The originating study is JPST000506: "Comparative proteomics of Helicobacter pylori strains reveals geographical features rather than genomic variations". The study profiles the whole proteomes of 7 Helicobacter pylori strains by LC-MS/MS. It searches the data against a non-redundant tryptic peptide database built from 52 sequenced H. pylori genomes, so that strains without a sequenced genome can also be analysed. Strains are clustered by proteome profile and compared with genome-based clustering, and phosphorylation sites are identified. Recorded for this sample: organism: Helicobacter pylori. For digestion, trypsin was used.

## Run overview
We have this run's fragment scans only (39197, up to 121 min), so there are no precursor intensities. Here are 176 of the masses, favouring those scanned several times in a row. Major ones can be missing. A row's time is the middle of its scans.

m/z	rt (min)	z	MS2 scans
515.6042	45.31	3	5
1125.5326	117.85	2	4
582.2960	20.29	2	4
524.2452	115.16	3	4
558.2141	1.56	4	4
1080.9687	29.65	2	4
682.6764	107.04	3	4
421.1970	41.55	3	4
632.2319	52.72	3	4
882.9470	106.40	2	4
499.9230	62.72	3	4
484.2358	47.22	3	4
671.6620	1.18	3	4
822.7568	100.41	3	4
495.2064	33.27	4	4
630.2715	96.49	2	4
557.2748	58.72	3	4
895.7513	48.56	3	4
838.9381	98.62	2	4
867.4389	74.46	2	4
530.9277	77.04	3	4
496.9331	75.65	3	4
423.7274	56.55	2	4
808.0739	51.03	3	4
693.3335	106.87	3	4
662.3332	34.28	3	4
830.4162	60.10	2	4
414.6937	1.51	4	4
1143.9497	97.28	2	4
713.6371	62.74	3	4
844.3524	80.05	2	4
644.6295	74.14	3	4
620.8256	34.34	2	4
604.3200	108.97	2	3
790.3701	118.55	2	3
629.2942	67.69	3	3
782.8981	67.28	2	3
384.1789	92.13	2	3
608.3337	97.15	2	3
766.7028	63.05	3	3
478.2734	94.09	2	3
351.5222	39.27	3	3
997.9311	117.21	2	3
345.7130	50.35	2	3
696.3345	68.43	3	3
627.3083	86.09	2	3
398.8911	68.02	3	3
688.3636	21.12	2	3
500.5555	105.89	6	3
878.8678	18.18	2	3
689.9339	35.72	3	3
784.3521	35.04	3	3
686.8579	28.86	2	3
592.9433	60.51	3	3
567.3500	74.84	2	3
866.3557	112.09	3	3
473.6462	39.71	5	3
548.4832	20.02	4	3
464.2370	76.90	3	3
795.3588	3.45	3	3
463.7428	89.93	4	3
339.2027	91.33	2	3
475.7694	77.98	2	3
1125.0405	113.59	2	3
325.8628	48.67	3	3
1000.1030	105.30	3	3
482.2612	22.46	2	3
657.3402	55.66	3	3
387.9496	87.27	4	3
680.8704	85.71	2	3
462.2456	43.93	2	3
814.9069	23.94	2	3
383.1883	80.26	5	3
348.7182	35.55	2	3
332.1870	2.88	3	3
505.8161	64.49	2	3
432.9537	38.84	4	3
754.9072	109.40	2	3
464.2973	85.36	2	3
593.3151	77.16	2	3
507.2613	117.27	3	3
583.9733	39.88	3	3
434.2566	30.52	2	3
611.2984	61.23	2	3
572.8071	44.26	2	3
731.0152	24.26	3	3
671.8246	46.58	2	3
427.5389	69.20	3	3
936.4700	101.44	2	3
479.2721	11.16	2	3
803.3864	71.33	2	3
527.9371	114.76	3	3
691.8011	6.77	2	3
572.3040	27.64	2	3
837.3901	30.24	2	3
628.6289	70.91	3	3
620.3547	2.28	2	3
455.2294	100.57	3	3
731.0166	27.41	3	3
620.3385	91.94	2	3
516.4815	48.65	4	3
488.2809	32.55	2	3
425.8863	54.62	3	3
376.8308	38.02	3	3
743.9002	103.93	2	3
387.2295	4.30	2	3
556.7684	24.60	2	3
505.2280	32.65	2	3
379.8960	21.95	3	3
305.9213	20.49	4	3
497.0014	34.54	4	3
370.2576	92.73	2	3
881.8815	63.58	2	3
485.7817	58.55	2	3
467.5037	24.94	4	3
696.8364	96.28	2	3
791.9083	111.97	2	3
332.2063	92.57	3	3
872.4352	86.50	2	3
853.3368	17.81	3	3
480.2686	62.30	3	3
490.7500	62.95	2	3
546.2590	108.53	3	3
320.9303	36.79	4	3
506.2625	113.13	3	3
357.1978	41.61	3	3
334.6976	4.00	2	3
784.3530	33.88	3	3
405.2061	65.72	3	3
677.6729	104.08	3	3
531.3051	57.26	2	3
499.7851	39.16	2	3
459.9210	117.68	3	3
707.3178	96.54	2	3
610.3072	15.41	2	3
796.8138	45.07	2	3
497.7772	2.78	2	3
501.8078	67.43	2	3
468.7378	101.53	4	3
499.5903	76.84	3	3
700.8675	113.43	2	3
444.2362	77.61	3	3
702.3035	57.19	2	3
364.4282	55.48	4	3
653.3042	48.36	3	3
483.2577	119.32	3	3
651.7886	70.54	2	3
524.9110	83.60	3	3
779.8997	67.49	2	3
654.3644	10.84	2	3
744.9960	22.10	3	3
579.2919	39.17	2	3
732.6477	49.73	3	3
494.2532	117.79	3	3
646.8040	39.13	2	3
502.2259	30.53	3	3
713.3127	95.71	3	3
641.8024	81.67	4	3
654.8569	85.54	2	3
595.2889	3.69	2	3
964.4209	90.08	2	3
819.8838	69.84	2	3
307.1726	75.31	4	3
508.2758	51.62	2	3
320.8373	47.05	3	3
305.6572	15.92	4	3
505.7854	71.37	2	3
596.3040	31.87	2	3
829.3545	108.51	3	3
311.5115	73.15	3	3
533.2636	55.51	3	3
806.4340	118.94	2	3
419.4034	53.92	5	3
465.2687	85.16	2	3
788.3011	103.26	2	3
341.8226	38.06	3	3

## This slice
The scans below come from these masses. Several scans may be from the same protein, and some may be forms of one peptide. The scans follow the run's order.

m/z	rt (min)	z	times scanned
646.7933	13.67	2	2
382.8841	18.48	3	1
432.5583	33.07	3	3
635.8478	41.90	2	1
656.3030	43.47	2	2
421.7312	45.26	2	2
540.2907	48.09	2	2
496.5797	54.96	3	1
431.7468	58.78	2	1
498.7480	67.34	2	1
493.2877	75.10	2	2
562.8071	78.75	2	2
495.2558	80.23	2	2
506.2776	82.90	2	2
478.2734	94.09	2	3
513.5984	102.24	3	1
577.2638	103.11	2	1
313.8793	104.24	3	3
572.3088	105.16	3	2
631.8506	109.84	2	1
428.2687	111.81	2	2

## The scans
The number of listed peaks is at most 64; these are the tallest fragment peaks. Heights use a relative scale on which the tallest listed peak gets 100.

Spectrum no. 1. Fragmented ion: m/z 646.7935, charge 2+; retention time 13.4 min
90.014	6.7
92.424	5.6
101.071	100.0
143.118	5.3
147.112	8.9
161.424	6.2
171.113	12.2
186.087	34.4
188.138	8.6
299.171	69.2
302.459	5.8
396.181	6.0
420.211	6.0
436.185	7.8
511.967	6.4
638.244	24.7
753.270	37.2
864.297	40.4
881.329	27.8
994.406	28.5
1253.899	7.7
What each peak is: 147.112 -> y1; 436.185 -> y3; 638.244 -> y5; 753.270 -> y6; 881.329 -> y7; 994.406 -> y8; 171.113 -> b2; 299.171 -> b3; 864.297 -> y7-17; 143.118 -> a2; 186.087 -> internal GQ; 101.071 -> immonium Q
Call: LGQIQDSDC[+57.0215]EK [very strong, 99%]
From: Adenylosuccinate lyase (purB, P56468)

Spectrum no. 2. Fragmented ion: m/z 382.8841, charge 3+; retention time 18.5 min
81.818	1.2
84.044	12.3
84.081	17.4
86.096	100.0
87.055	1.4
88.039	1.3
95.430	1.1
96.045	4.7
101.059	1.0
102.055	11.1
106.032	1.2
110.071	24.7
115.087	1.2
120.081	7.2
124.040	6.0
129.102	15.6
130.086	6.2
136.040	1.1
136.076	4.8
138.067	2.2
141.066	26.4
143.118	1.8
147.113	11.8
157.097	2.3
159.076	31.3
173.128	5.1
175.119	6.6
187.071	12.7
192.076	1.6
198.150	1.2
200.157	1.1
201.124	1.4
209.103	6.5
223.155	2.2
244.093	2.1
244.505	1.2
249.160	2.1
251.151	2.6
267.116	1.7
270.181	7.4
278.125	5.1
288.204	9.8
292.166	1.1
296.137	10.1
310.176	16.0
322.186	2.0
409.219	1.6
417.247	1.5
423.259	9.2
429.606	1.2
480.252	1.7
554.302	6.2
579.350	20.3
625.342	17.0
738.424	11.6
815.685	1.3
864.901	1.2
What each peak is: 175.119 -> y1; 288.204 -> y2; 417.247 -> y3; 554.302 -> y4; 625.342 -> y5; 738.424 -> y6; 201.124 -> b2; 409.219 -> b4; 173.128 -> a2; 278.125 -> internal SAH-18; 296.137 -> internal SAH; 322.186 -> internal AHL; 84.044 -> immonium E-18; 86.096 -> immonium L/I; 102.055 -> immonium E; 110.071 -> immonium H
Call: ISAHLAHEIR [very strong, 99%]
From: Sensor histidine kinase FlgS (flgS, O25026)

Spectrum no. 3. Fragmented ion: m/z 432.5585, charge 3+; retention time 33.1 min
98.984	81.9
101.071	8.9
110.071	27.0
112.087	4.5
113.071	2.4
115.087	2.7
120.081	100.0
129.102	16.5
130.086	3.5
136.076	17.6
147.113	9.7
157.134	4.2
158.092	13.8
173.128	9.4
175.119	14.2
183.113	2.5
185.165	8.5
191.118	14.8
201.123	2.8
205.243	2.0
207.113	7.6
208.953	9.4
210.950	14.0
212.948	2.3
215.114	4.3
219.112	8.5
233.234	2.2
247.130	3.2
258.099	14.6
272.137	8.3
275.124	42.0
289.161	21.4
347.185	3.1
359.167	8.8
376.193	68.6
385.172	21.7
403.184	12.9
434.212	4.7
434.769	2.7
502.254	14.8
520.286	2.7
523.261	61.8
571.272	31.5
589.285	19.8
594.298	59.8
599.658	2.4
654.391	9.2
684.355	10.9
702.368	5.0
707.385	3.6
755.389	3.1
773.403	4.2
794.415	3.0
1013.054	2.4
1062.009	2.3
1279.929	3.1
What each peak is: 175.119 -> y1; 289.161 -> y3; 376.193 -> y4; 523.261 -> y5; 594.298 -> y6; 707.385 -> y7; 794.415 -> y8; 275.124 -> b2; 403.184 -> b3; 502.254 -> b4; 589.285 -> b5; 702.368 -> b6; 773.403 -> b7; 158.092 -> y1-17; 215.114 -> y2-17; 272.137 -> y3-17; 359.167 -> y4-17; 385.172 -> b3-18; 571.272 -> b5-18; 684.355 -> b6-18; 755.389 -> b7-18; 247.130 -> a2; 173.128 -> internal SI-28; 183.113 -> internal SI-18; 191.118 -> internal AF-28; 201.123 -> internal SI; 219.112 -> internal AF; 101.071 -> immonium Q; 110.071 -> immonium H; 112.087 -> immonium R-17; 120.081 -> immonium F
Call: HHQVSIAFSGGR [very strong, 99%]
From: 6-phosphogluconolactonase (pgl, A0AAD1DCH5)

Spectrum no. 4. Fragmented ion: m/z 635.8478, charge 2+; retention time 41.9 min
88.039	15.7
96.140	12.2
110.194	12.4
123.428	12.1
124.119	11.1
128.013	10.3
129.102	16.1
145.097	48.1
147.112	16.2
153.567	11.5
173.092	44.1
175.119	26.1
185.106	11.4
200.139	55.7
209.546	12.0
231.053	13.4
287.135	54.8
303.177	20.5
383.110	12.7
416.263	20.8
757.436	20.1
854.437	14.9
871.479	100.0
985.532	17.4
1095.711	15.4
What each peak is: 175.119 -> y1; 303.177 -> y2; 416.263 -> y3; 757.436 -> y6; 871.479 -> y7; 173.092 -> b2; 287.135 -> b3; 854.437 -> y7-17; 145.097 -> a2
Call: TANINNQVIQR [very strong, 99%]
From: a variant or close relative of Adenylosuccinate lyase (purB, P56468)

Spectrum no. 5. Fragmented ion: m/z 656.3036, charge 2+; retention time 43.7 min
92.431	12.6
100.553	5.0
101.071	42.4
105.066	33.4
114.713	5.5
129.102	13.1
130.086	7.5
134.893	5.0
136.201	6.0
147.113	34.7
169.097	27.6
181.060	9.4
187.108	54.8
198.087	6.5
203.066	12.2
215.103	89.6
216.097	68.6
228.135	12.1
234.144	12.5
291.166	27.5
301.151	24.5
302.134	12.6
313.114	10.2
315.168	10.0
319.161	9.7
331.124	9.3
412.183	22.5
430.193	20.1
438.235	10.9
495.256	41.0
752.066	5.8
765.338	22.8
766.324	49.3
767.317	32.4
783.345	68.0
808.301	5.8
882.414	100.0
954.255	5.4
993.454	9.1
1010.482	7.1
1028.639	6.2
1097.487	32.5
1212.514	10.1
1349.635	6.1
What each peak is: 147.113 -> y1; 234.144 -> y2; 291.166 -> y3; 438.235 -> y4; 495.256 -> y5; 783.345 -> y7; 882.414 -> y8; 215.103 -> b2; 302.134 -> b3; 430.193 -> b4; 129.102 -> y1-18; 130.086 -> y1-17; 765.338 -> y7-18; 766.324 -> y7-17; 993.454 -> y9-17; 412.183 -> b4-18; 187.108 -> a2; 198.087 -> internal SQ-18; 203.066 -> internal DS; 216.097 -> internal SQ; 228.135 -> internal QV; 313.114 -> internal DSQ-18; 315.168 -> internal SQV; 331.124 -> internal DSQ; 101.071 -> immonium Q
Call: VDSQVQC[+57.0215]GFGSK [very strong, 99%]
From: Uncharacterized protein HP_0122 (HP_0122, P64653)

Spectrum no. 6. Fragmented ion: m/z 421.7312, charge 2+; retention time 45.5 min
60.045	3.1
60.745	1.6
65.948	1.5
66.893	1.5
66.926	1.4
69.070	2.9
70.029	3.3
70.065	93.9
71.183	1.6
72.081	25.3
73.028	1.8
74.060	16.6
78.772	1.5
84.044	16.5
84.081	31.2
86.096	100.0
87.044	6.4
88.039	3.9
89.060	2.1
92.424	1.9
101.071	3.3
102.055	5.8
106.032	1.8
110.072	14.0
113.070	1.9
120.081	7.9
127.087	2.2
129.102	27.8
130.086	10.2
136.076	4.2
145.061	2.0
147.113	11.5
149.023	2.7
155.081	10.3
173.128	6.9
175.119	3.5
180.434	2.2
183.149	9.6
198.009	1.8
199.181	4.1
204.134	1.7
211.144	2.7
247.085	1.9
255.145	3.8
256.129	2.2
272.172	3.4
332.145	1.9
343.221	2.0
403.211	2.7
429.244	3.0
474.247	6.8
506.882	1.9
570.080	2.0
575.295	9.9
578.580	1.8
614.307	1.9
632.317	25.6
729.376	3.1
What each peak is: 175.119 -> y1; 272.172 -> y2; 403.211 -> y3; 474.247 -> y4; 575.295 -> y5; 632.317 -> y6; 729.376 -> y7; 211.144 -> b2; 255.145 -> y2-17; 614.307 -> y6-18; 183.149 -> a2; 127.087 -> internal PG-28; 155.081 -> internal PG; 256.129 -> internal PGT; 70.065 -> immonium P; 74.060 -> immonium T; 86.096 -> immonium L/I
Call: LPGTAMPR [very strong, 98%]
From: Cytochrome C (C2842_07985, A0A1Q2S621)

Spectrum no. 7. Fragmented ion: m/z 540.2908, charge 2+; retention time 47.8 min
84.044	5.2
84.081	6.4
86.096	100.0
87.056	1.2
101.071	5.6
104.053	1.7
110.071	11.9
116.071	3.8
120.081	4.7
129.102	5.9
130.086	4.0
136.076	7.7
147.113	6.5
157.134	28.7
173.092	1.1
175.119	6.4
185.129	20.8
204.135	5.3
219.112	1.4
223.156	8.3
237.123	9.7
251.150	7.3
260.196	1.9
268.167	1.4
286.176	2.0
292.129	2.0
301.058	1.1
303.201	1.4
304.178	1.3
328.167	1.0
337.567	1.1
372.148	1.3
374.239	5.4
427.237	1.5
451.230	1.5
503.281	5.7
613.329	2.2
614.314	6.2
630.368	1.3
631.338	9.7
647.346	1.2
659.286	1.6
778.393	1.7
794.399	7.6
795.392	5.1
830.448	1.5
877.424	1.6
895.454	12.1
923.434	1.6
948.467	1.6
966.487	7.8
What each peak is: 147.113 -> y1; 260.196 -> y2; 374.239 -> y3; 503.281 -> y4; 631.338 -> y5; 794.399 -> y6; 895.454 -> y7; 966.487 -> y8; 185.129 -> b2; 286.176 -> b3; 129.102 -> y1-18; 130.086 -> y1-17; 613.329 -> y5-18; 614.314 -> y5-17; 268.167 -> b3-18; 157.134 -> a2; 173.092 -> internal AT; 292.129 -> internal YQ; 372.148 -> internal QEN; 84.044 -> immonium E-18; 84.081 -> immonium K-17; 86.096 -> immonium L/I; 87.056 -> immonium N; 101.071 -> immonium Q; 136.076 -> immonium Y
Call: IATYQENLK [very strong, 99%]
From: Outer membrane protein (BB406_03575, A0AAE5NYF9)
Looks chimeric with: HLAEPVMVGK, charge 2, m/z 540.80; its peaks: 204.135 -> y2; 251.150 -> b2; 303.201 -> y3; 451.230 -> b4; 630.368 -> y6; 647.346 -> b6; 778.393 -> b7; 830.448 -> y8

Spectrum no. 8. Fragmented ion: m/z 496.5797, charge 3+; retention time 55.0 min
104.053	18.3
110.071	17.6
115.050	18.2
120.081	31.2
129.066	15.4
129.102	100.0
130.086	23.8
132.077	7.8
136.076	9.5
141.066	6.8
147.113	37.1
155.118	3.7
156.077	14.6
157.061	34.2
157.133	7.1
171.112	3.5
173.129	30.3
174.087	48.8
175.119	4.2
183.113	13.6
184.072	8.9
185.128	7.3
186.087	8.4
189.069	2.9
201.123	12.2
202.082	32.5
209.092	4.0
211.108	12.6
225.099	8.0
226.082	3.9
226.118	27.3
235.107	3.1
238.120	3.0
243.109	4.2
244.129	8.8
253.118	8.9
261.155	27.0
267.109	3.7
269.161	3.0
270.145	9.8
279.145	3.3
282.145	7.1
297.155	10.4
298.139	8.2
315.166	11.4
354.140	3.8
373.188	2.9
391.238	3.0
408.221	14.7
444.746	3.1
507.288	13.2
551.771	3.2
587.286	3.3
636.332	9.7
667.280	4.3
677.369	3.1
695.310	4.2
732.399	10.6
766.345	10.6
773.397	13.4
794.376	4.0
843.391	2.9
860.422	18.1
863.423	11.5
What each peak is: 147.113 -> y1; 261.155 -> y2; 408.221 -> y3; 507.288 -> y4; 636.332 -> y5; 773.397 -> y6; 860.422 -> y7; 551.771 -> y9^2; 587.286 -> y10^2; 202.082 -> b2; 315.166 -> b3; 129.102 -> y1-18; 130.086 -> y1-17; 244.129 -> y2-17; 843.391 -> y7-17; 184.072 -> b2-18; 297.155 -> b3-18; 298.139 -> b3-17; 174.087 -> a2; 157.133 -> internal LA-28; 173.129 -> internal SL-28; 183.113 -> internal SL-18; 185.128 -> internal LA; 186.087 -> internal AN; 201.123 -> internal SL; 225.099 -> internal SH; 243.109 -> internal NQ; 267.109 -> internal HE; 354.140 -> internal SHE; 110.071 -> immonium H; 120.081 -> immonium F
Call: NSLANQSHEVFNK [very strong, 99%]
From: Sensor histidine kinase FlgS (flgS, O25026)

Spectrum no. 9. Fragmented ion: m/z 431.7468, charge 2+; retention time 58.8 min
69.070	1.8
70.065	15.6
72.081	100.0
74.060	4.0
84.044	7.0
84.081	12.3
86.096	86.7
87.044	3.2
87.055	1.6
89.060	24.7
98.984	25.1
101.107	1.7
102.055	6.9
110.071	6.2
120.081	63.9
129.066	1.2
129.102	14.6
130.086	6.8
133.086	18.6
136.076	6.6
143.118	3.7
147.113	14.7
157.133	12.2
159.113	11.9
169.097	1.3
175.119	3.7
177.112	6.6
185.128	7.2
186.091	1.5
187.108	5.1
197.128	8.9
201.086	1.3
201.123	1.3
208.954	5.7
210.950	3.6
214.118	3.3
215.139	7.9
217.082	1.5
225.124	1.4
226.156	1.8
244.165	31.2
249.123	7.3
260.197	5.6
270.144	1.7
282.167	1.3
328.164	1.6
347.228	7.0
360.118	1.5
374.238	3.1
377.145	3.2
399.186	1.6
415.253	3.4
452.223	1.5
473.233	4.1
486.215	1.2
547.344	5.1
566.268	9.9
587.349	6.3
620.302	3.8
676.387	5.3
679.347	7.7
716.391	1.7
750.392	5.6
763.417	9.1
What each peak is: 147.113 -> y1; 260.197 -> y2; 347.228 -> y3; 547.344 -> y5; 676.387 -> y6; 763.417 -> y7; 187.108 -> b2; 129.102 -> y1-18; 130.086 -> y1-17; 169.097 -> b2-18; 159.113 -> a2; 201.123 -> internal SL; 217.082 -> internal SE; 72.081 -> immonium V; 84.044 -> immonium E-18; 84.081 -> immonium K-17; 86.096 -> immonium L/I; 101.107 -> immonium K; 102.055 -> immonium E
Call: VSESLSLK [strong, 90%]
From: Alpha-2-macroglobulin (A2M, Q7SIH1, Bos taurus), a common contaminant

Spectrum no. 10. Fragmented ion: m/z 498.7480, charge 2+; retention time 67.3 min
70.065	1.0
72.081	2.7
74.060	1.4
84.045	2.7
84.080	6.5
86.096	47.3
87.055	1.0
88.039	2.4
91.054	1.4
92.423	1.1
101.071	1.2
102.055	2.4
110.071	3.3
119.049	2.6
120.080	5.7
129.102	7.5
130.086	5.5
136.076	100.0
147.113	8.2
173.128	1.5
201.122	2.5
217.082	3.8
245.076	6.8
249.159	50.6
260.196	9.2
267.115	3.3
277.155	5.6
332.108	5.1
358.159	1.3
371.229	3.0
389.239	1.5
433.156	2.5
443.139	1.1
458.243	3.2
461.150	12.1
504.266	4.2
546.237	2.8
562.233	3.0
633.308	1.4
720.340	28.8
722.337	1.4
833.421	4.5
What each peak is: 147.113 -> y1; 260.196 -> y2; 389.239 -> y3; 504.266 -> y4; 633.308 -> y5; 720.340 -> y6; 833.421 -> y7; 277.155 -> b2; 129.102 -> y1-18; 130.086 -> y1-17; 371.229 -> y3-18; 249.159 -> a2; 173.128 -> internal LS-28; 201.122 -> internal LS; 217.082 -> internal SE; 245.076 -> internal ED; 332.108 -> internal SED; 358.159 -> internal DEI; 461.150 -> internal SEDE; 84.045 -> immonium E-18; 84.080 -> immonium K-17; 86.096 -> immonium L/I; 88.039 -> immonium D; 102.055 -> immonium E; 136.076 -> immonium Y
Call: YLSEDEIK [very strong, 99%]
From: Adenylosuccinate lyase (purB, P56468)

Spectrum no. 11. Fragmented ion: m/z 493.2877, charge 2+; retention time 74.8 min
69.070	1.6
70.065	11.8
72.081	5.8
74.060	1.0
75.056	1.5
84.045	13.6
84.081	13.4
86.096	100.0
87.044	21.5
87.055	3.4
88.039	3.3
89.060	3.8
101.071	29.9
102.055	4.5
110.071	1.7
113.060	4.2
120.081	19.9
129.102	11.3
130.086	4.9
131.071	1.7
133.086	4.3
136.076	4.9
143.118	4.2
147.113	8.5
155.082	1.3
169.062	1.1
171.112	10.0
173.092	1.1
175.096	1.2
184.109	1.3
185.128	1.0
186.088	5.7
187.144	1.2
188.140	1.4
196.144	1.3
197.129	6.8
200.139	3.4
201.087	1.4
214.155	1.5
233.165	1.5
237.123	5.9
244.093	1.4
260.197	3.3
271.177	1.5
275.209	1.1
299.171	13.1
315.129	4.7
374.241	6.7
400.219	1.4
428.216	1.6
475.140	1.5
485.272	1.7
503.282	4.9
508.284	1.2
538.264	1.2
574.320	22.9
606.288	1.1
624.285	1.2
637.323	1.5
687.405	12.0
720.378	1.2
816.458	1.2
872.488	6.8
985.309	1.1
What each peak is: 147.113 -> y1; 260.197 -> y2; 374.241 -> y3; 503.282 -> y4; 574.320 -> y5; 687.405 -> y6; 872.488 -> y8; 171.112 -> b2; 299.171 -> b3; 129.102 -> y1-18; 130.086 -> y1-17; 485.272 -> y4-18; 143.118 -> a2; 271.177 -> a3; 173.092 -> internal AE-28; 185.128 -> internal IA; 186.088 -> internal GQ; 201.087 -> internal AE; 244.093 -> internal EN; 315.129 -> internal AEN; 428.216 -> internal IAEN; 84.045 -> immonium E-18; 84.081 -> immonium K-17; 86.096 -> immonium L/I; 87.055 -> immonium N; 101.071 -> immonium Q; 102.055 -> immonium E
Call: LGQIAENLK [very strong, 99%]
From: Outer membrane protein (BB406_03575, A0AAE5NYF9)

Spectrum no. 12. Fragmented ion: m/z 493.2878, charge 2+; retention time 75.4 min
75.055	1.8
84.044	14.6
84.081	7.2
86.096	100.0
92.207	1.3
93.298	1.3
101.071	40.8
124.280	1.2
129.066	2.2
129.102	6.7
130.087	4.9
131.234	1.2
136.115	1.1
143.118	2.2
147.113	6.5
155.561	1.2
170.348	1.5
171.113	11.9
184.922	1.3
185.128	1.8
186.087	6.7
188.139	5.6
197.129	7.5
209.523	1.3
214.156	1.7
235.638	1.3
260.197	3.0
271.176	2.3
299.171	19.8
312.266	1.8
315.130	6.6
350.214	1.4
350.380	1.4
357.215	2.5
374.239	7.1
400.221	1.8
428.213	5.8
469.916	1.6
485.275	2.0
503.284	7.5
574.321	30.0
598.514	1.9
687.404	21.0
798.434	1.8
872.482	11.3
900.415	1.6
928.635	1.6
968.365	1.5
Same precursor as scan 11. The peaks in common include scan 11's b3, y1, y2, y3, y4, y5, y6 and y8.
What each peak is: 147.113 -> y1; 260.197 -> y2; 374.239 -> y3; 503.284 -> y4; 574.321 -> y5; 687.404 -> y6; 872.482 -> y8; 171.113 -> b2; 299.171 -> b3; 129.102 -> y1-18; 130.087 -> y1-17; 357.215 -> y3-17; 485.275 -> y4-18; 798.434 -> y7-17; 143.118 -> a2; 271.176 -> a3; 185.128 -> internal IA; 186.087 -> internal GQ; 315.130 -> internal AEN; 428.213 -> internal IAEN; 84.044 -> immonium E-18; 84.081 -> immonium K-17; 86.096 -> immonium L/I; 101.071 -> immonium Q
Call: LGQIAENLK [very strong, 99%]
From: Outer membrane protein (BB406_03575, A0AAE5NYF9)

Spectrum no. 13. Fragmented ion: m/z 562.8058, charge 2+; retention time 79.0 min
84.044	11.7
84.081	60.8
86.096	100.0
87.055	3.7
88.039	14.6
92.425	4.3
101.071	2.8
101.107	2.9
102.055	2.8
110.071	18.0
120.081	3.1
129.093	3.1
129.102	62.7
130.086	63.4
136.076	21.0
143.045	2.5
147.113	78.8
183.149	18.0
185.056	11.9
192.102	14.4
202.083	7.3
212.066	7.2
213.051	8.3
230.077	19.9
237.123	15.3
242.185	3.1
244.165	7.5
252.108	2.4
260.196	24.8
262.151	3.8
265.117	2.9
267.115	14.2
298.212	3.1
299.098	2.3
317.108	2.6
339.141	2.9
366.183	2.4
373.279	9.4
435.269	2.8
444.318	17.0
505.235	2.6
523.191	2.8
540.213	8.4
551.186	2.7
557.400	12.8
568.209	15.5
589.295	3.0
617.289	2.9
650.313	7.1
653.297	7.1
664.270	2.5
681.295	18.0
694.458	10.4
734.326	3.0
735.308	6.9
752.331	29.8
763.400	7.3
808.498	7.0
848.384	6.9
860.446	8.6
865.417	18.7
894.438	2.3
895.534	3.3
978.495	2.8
What each peak is: 147.113 -> y1; 260.196 -> y2; 373.279 -> y3; 444.318 -> y4; 557.400 -> y5; 694.458 -> y6; 808.498 -> y7; 895.534 -> y8; 230.077 -> b2; 317.108 -> b3; 568.209 -> b5; 681.295 -> b6; 752.331 -> b7; 865.417 -> b8; 978.495 -> b9; 129.102 -> y1-18; 130.086 -> y1-17; 242.185 -> y2-18; 212.066 -> b2-18; 213.051 -> b2-17; 299.098 -> b3-18; 551.186 -> b5-17; 664.270 -> b6-17; 734.326 -> b7-18; 735.308 -> b7-17; 848.384 -> b8-17; 88.039 -> a1; 202.083 -> a2; 540.213 -> a5; 653.297 -> a6; 252.108 -> internal NH; 298.212 -> internal IAL; 339.141 -> internal SNH; 435.269 -> internal HIAL; 84.081 -> immonium K-17; 86.096 -> immonium L/I; 87.055 -> immonium N; 101.107 -> immonium K; 110.071 -> immonium H
Call: DNSNHIALLK [very strong, 99%]
From: Uncharacterized protein (BIZ48_06910, A0A0J8H959)

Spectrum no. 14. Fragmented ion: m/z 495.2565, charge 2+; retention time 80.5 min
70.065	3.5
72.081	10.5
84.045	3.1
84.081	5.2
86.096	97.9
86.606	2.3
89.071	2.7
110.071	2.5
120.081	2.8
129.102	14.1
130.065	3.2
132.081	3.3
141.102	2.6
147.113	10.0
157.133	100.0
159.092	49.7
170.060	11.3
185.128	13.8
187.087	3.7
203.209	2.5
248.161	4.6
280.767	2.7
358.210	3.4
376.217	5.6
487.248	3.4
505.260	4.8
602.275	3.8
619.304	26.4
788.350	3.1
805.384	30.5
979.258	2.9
What each peak is: 147.113 -> y1; 248.161 -> y2; 376.217 -> y3; 505.260 -> y4; 619.304 -> y5; 805.384 -> y6; 185.128 -> b2; 129.102 -> y1-18; 358.210 -> y3-18; 487.248 -> y4-18; 602.275 -> y5-17; 788.350 -> y6-17; 157.133 -> a2; 84.045 -> immonium E-18; 84.081 -> immonium K-17; 86.096 -> immonium L/I; 159.092 -> immonium W
Call: ALWNEQTK [very strong, 99%]
From: Adenylosuccinate lyase (purB, P56468)

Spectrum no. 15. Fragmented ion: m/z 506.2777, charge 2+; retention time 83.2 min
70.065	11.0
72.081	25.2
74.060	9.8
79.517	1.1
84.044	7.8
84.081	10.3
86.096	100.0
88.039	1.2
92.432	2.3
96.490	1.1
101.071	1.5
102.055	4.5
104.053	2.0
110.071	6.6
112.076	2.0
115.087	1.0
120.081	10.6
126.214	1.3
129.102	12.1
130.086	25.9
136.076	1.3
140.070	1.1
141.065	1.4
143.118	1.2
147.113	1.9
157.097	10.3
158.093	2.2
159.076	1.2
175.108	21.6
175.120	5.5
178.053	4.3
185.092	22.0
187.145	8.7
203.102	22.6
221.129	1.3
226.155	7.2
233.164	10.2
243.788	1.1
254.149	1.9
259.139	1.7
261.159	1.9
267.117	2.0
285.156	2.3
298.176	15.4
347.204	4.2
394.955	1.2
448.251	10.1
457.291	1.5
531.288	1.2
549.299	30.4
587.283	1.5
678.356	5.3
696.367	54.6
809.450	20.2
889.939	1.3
What each peak is: 175.120 -> y1; 347.204 -> y3; 448.251 -> y4; 549.299 -> y5; 696.367 -> y6; 809.450 -> y7; 203.102 -> b2; 158.093 -> y1-17; 259.139 -> y2-17; 531.288 -> y5-18; 678.356 -> y6-18; 185.092 -> b2-18; 298.176 -> b3-18; 74.060 -> a1; 175.108 -> a2; 233.164 -> internal IF-28; 261.159 -> internal IF; 86.096 -> immonium L/I; 120.081 -> immonium F
Call: TTIFTTATR [very strong, 99%]
From: ABC transporter substrate-binding protein (HGK51_01530, A0ABD7CB08)

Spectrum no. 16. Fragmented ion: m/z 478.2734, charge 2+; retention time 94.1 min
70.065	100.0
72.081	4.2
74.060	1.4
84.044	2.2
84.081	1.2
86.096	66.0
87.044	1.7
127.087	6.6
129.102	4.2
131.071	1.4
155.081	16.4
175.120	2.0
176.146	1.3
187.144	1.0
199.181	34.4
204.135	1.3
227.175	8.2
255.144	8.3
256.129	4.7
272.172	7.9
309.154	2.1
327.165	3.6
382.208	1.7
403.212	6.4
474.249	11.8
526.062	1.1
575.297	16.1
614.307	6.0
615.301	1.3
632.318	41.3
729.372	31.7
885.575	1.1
Relative to scan 6, this peptide measures about 113.08 Da heavier. The peaks in common include that scan's y1, y2, y3, y4, y5, y6 and y7.
What each peak is: 175.120 -> y1; 272.172 -> y2; 403.212 -> y3; 474.249 -> y4; 575.297 -> y5; 632.318 -> y6; 729.372 -> y7; 227.175 -> b2; 255.144 -> y2-17; 614.307 -> y6-18; 199.181 -> a2; 127.087 -> internal PG-28; 155.081 -> internal PG; 256.129 -> internal PGT; 327.165 -> internal PGTA; 70.065 -> immonium P; 74.060 -> immonium T; 86.096 -> immonium L/I
Call: LLPGTAMPR [very strong, 99%]
From: Cytochrome C (C2842_07985, A0A1Q2S621)

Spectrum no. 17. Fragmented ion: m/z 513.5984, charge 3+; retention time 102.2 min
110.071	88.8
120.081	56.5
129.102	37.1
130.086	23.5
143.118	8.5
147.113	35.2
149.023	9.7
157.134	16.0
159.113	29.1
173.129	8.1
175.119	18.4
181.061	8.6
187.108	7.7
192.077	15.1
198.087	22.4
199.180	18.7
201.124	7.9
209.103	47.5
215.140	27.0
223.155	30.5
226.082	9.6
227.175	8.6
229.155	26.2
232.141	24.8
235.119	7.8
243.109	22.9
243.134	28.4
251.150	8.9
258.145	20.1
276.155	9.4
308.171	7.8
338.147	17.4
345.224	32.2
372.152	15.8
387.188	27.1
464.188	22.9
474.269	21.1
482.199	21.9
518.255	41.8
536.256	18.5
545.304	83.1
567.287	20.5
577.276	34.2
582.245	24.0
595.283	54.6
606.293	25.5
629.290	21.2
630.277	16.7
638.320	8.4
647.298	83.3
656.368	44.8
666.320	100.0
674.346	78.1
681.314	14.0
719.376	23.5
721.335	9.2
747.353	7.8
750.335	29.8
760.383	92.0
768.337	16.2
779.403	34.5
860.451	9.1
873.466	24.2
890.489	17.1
What each peak is: 147.113 -> y1; 276.155 -> y2; 518.255 -> y4; 647.298 -> y5; 760.383 -> y6; 873.466 -> y7; 209.103 -> b2; 338.147 -> b3; 198.087 -> b4^2; 482.199 -> b5; 595.283 -> b6; 666.320 -> b7; 779.403 -> b8; 129.102 -> y1-18; 130.086 -> y1-17; 258.145 -> y2-18; 387.188 -> y3-17; 629.290 -> y5-18; 630.277 -> y5-17; 464.188 -> b5-18; 577.276 -> b6-18; 567.287 -> a6; 173.129 -> internal SI-28; 199.180 -> internal LL-28; 201.124 -> internal SI; 215.140 -> internal LE-28; 227.175 -> internal LL; 243.109 -> internal NQ; 243.134 -> internal LE; 372.152 -> internal ENQ; 110.071 -> immonium H
Call: AHEGSIALLENQEK [very strong, 99%]
From: Sensor histidine kinase FlgS (flgS, O25026)
Looks chimeric with: MAHNAGVSVEAELGR, charge 3, m/z 514.26; its peaks: 175.119 -> y1; 232.141 -> y2; 345.224 -> y3; 474.269 -> y4; 545.304 -> y5; 582.245 -> b6; 674.346 -> y6; 681.314 -> b7; 860.451 -> y8

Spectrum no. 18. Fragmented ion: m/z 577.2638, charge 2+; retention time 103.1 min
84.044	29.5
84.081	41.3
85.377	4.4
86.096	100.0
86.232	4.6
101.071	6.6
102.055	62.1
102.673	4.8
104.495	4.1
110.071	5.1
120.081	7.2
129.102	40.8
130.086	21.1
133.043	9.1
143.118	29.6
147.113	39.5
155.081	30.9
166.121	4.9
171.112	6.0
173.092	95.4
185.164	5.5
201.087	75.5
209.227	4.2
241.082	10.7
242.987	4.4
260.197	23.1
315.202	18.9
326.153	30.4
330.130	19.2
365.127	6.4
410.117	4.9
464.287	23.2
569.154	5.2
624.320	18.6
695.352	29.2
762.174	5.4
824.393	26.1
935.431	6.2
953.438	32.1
What each peak is: 147.113 -> y1; 260.197 -> y2; 464.287 -> y4; 624.320 -> y5; 695.352 -> y6; 824.393 -> y7; 953.438 -> y8; 201.087 -> b2; 330.130 -> b3; 129.102 -> y1-18; 130.086 -> y1-17; 935.431 -> y8-18; 173.092 -> a2; 365.127 -> internal C[+57.0215]GF; 84.044 -> immonium E-18; 84.081 -> immonium K-17; 86.096 -> immonium L/I; 102.055 -> immonium E; 120.081 -> immonium F; 133.043 -> immonium C(cam)
Call: AEEEAC[+57.0215]GFLK [very strong, 99%]
From: UPF0102 protein HP_0823 (HP_0823, O25499) (or a close relative)

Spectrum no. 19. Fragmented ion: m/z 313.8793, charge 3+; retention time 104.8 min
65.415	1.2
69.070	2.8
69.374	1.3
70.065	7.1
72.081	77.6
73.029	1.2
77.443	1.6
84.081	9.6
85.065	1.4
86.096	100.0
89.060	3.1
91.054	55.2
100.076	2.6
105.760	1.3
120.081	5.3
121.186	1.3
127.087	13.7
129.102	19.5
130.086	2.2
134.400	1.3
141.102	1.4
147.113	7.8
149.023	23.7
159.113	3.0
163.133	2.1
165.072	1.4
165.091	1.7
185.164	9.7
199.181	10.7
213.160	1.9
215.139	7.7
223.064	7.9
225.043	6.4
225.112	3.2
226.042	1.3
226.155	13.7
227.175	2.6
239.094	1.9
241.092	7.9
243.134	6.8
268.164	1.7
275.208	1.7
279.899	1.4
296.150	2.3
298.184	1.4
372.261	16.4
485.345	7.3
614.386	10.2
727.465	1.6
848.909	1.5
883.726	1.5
What each peak is: 147.113 -> y1; 275.208 -> y2; 372.261 -> y3; 485.345 -> y4; 614.386 -> y5; 727.465 -> y6; 213.160 -> b2; 129.102 -> y1-18; 130.086 -> y1-17; 185.164 -> a2; 199.181 -> internal LL-28; 215.139 -> internal LE-28; 226.155 -> internal PK; 227.175 -> internal LL; 243.134 -> internal LE; 70.065 -> immonium P; 72.081 -> immonium V; 84.081 -> immonium K-17; 86.096 -> immonium L/I
Call: VLLELPKK [very strong, 99%]
From: Adenylosuccinate lyase (purB, P56468)

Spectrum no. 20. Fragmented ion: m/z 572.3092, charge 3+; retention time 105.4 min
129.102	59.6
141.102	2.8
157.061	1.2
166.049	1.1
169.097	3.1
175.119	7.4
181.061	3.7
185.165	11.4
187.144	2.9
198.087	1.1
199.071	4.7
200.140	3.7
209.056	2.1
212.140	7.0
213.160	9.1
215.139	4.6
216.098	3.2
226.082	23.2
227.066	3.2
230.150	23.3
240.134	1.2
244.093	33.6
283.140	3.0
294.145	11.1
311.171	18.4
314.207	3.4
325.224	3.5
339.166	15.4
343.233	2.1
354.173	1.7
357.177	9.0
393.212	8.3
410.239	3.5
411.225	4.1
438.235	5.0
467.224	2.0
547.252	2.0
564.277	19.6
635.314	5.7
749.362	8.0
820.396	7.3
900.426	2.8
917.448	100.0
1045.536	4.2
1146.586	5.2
What each peak is: 175.119 -> y1; 467.224 -> y3; 564.277 -> y4; 635.314 -> y5; 749.362 -> y6; 820.396 -> y7; 917.448 -> y8; 1045.536 -> y9; 1146.586 -> y10; 244.093 -> b2; 357.177 -> b3; 547.252 -> y4-17; 900.426 -> y8-17; 226.082 -> b2-18; 227.066 -> b2-17; 339.166 -> b3-18; 438.235 -> b4-18; 216.098 -> a2; 141.102 -> internal PA-28; 169.097 -> internal PA; 185.165 -> internal IV-28; 187.144 -> internal LT-28; 212.140 -> internal TK-18; 213.160 -> internal IV; 215.139 -> internal LT; 230.150 -> internal TK; 283.140 -> internal PAN; 314.207 -> internal VLT; 325.224 -> internal LTK-18; 343.233 -> internal LTK
Call: ENIVLTKPANAPYER [very strong, 99%]
From: 6-phosphogluconolactonase (pgl, A0AAD1DCH5)

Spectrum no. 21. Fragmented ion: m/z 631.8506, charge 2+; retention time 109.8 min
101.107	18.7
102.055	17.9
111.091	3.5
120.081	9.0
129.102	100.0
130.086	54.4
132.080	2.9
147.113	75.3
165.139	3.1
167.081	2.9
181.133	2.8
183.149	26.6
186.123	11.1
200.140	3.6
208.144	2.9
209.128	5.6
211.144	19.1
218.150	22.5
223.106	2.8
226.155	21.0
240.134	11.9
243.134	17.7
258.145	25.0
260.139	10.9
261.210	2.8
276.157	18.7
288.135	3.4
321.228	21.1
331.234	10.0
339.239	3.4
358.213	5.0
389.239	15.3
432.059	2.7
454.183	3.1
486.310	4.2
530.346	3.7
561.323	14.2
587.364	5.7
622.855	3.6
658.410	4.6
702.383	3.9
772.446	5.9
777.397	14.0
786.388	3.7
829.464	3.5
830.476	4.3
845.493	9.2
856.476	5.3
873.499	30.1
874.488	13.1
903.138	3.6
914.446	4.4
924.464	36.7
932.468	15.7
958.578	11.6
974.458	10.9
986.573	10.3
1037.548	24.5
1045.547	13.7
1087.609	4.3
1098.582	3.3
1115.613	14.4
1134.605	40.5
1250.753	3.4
What each peak is: 147.113 -> y1; 218.150 -> y2; 331.234 -> y3; 561.323 -> y5; 777.397 -> y7; 924.464 -> y8; 1037.548 -> y9; 1134.605 -> y10; 226.155 -> b2; 339.239 -> b3; 486.310 -> b4; 702.383 -> b6; 932.468 -> b8; 1045.547 -> b9; 129.102 -> y1-18; 130.086 -> y1-17; 200.140 -> y2-18; 208.144 -> b2-18; 209.128 -> b2-17; 321.228 -> b3-18; 1098.582 -> b10-18; 101.107 -> a1; 183.149 -> internal PL-28; 211.144 -> internal PL; 243.134 -> internal EL; 358.213 -> internal PLF; 102.055 -> immonium E; 120.081 -> immonium F
Call: KPLFTDTELAK [very strong, 99%]
From: Uncharacterized protein (BIZ48_06910, A0A0J8H959)

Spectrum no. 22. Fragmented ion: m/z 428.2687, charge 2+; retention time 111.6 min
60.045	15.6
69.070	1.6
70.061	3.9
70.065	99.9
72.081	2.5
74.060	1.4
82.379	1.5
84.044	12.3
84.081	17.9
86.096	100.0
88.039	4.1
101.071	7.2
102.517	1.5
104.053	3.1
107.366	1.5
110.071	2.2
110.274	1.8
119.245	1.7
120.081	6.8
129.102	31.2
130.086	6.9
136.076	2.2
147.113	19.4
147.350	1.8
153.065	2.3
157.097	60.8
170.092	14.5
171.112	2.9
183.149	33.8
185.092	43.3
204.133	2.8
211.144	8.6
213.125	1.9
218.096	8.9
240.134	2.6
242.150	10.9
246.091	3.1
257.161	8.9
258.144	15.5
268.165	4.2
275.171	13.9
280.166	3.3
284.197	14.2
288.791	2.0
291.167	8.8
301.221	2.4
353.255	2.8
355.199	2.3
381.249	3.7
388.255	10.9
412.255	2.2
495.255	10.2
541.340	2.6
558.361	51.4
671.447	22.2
What each peak is: 147.113 -> y1; 275.171 -> y2; 388.255 -> y3; 558.361 -> y5; 671.447 -> y6; 185.092 -> b2; 355.199 -> b4; 129.102 -> y1-18; 130.086 -> y1-17; 257.161 -> y2-18; 258.144 -> y2-17; 541.340 -> y5-17; 280.166 -> b3-18; 60.045 -> a1; 157.097 -> a2; 171.112 -> internal IG; 183.149 -> internal PI-28; 211.144 -> internal PI; 242.150 -> internal LQ; 268.165 -> internal PIG; 284.197 -> internal IGL; 381.249 -> internal PIGL; 412.255 -> internal GLLQ; 70.065 -> immonium P; 84.044 -> immonium Q-17; 84.081 -> immonium K-17; 86.096 -> immonium L/I; 101.071 -> immonium Q
Call: SPIGLLQK [very strong, 99%]
From: a variant or close relative of 6-phosphogluconolactonase (pgl, A0AAD1DCH5)

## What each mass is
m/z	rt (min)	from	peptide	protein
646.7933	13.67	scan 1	LGQIQDSDC[+57.0215]EK	purB
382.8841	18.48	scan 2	ISAHLAHEIR	flgS
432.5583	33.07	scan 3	HHQVSIAFSGGR	pgl
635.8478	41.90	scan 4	TANINNQVIQR	a variant or close relative of purB
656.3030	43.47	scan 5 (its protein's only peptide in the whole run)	VDSQVQC[+57.0215]GFGSK	HP_0122 (rests on one peptide)
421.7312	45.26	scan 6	LPGTAMPR	Cytochrome C (A0A1Q2S621)
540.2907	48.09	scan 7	IATYQENLK	Outer membrane protein (A0AAE5NYF9)
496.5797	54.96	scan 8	NSLANQSHEVFNK	flgS
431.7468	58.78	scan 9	VSESLSLK	A2M of Bos taurus, a contaminant
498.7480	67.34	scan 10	YLSEDEIK	purB
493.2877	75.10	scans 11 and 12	LGQIAENLK	Outer membrane protein (A0AAE5NYF9)
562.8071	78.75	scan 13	DNSNHIALLK	Uncharacterized protein (A0A0J8H959)
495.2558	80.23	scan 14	ALWNEQTK	purB
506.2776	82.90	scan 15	TTIFTTATR	ABC transporter substrate-binding protein (A0ABD7CB08)
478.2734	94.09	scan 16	LLPGTAMPR	Cytochrome C (A0A1Q2S621)
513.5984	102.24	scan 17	AHEGSIALLENQEK	flgS
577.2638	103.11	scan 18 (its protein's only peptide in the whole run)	AEEEAC[+57.0215]GFLK	HP_0823 (or a close relative) (rests on one peptide)
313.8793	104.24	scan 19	VLLELPKK	purB
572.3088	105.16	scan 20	ENIVLTKPANAPYER	pgl
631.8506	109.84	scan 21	KPLFTDTELAK	Uncharacterized protein (A0A0J8H959)
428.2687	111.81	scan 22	SPIGLLQK	a variant or close relative of pgl

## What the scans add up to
- Scans 1, 4, 10, 14 and 19: 5 peptides of Adenylosuccinate lyase (purB, P56468) or of its close relatives.
- Scans 2, 8 and 17: 3 peptides of Sensor histidine kinase FlgS (flgS, O25026). These scans cover residues 112-124, 174-183 and 358-371 of its 381 residues.
- Scans 3, 20 and 22: 3 peptides of 6-phosphogluconolactonase (pgl, A0AAD1DCH5) or of its close relatives.
- Scans 6 and 16: 2 peptides of Cytochrome C (C2842_07985, A0A1Q2S621). These scans cover residues 221-229 of its 285 residues.
- Scans 7, 11 and 12: 2 peptides of Outer membrane protein (BB406_03575, A0AAE5NYF9). These scans cover residues 236-244 and 263-271 of its 471 residues.
- Scans 13 and 21: 2 peptides of Uncharacterized protein (BIZ48_06910, A0A0J8H959). These scans cover residues 30-40 and 216-225 of its 242 residues.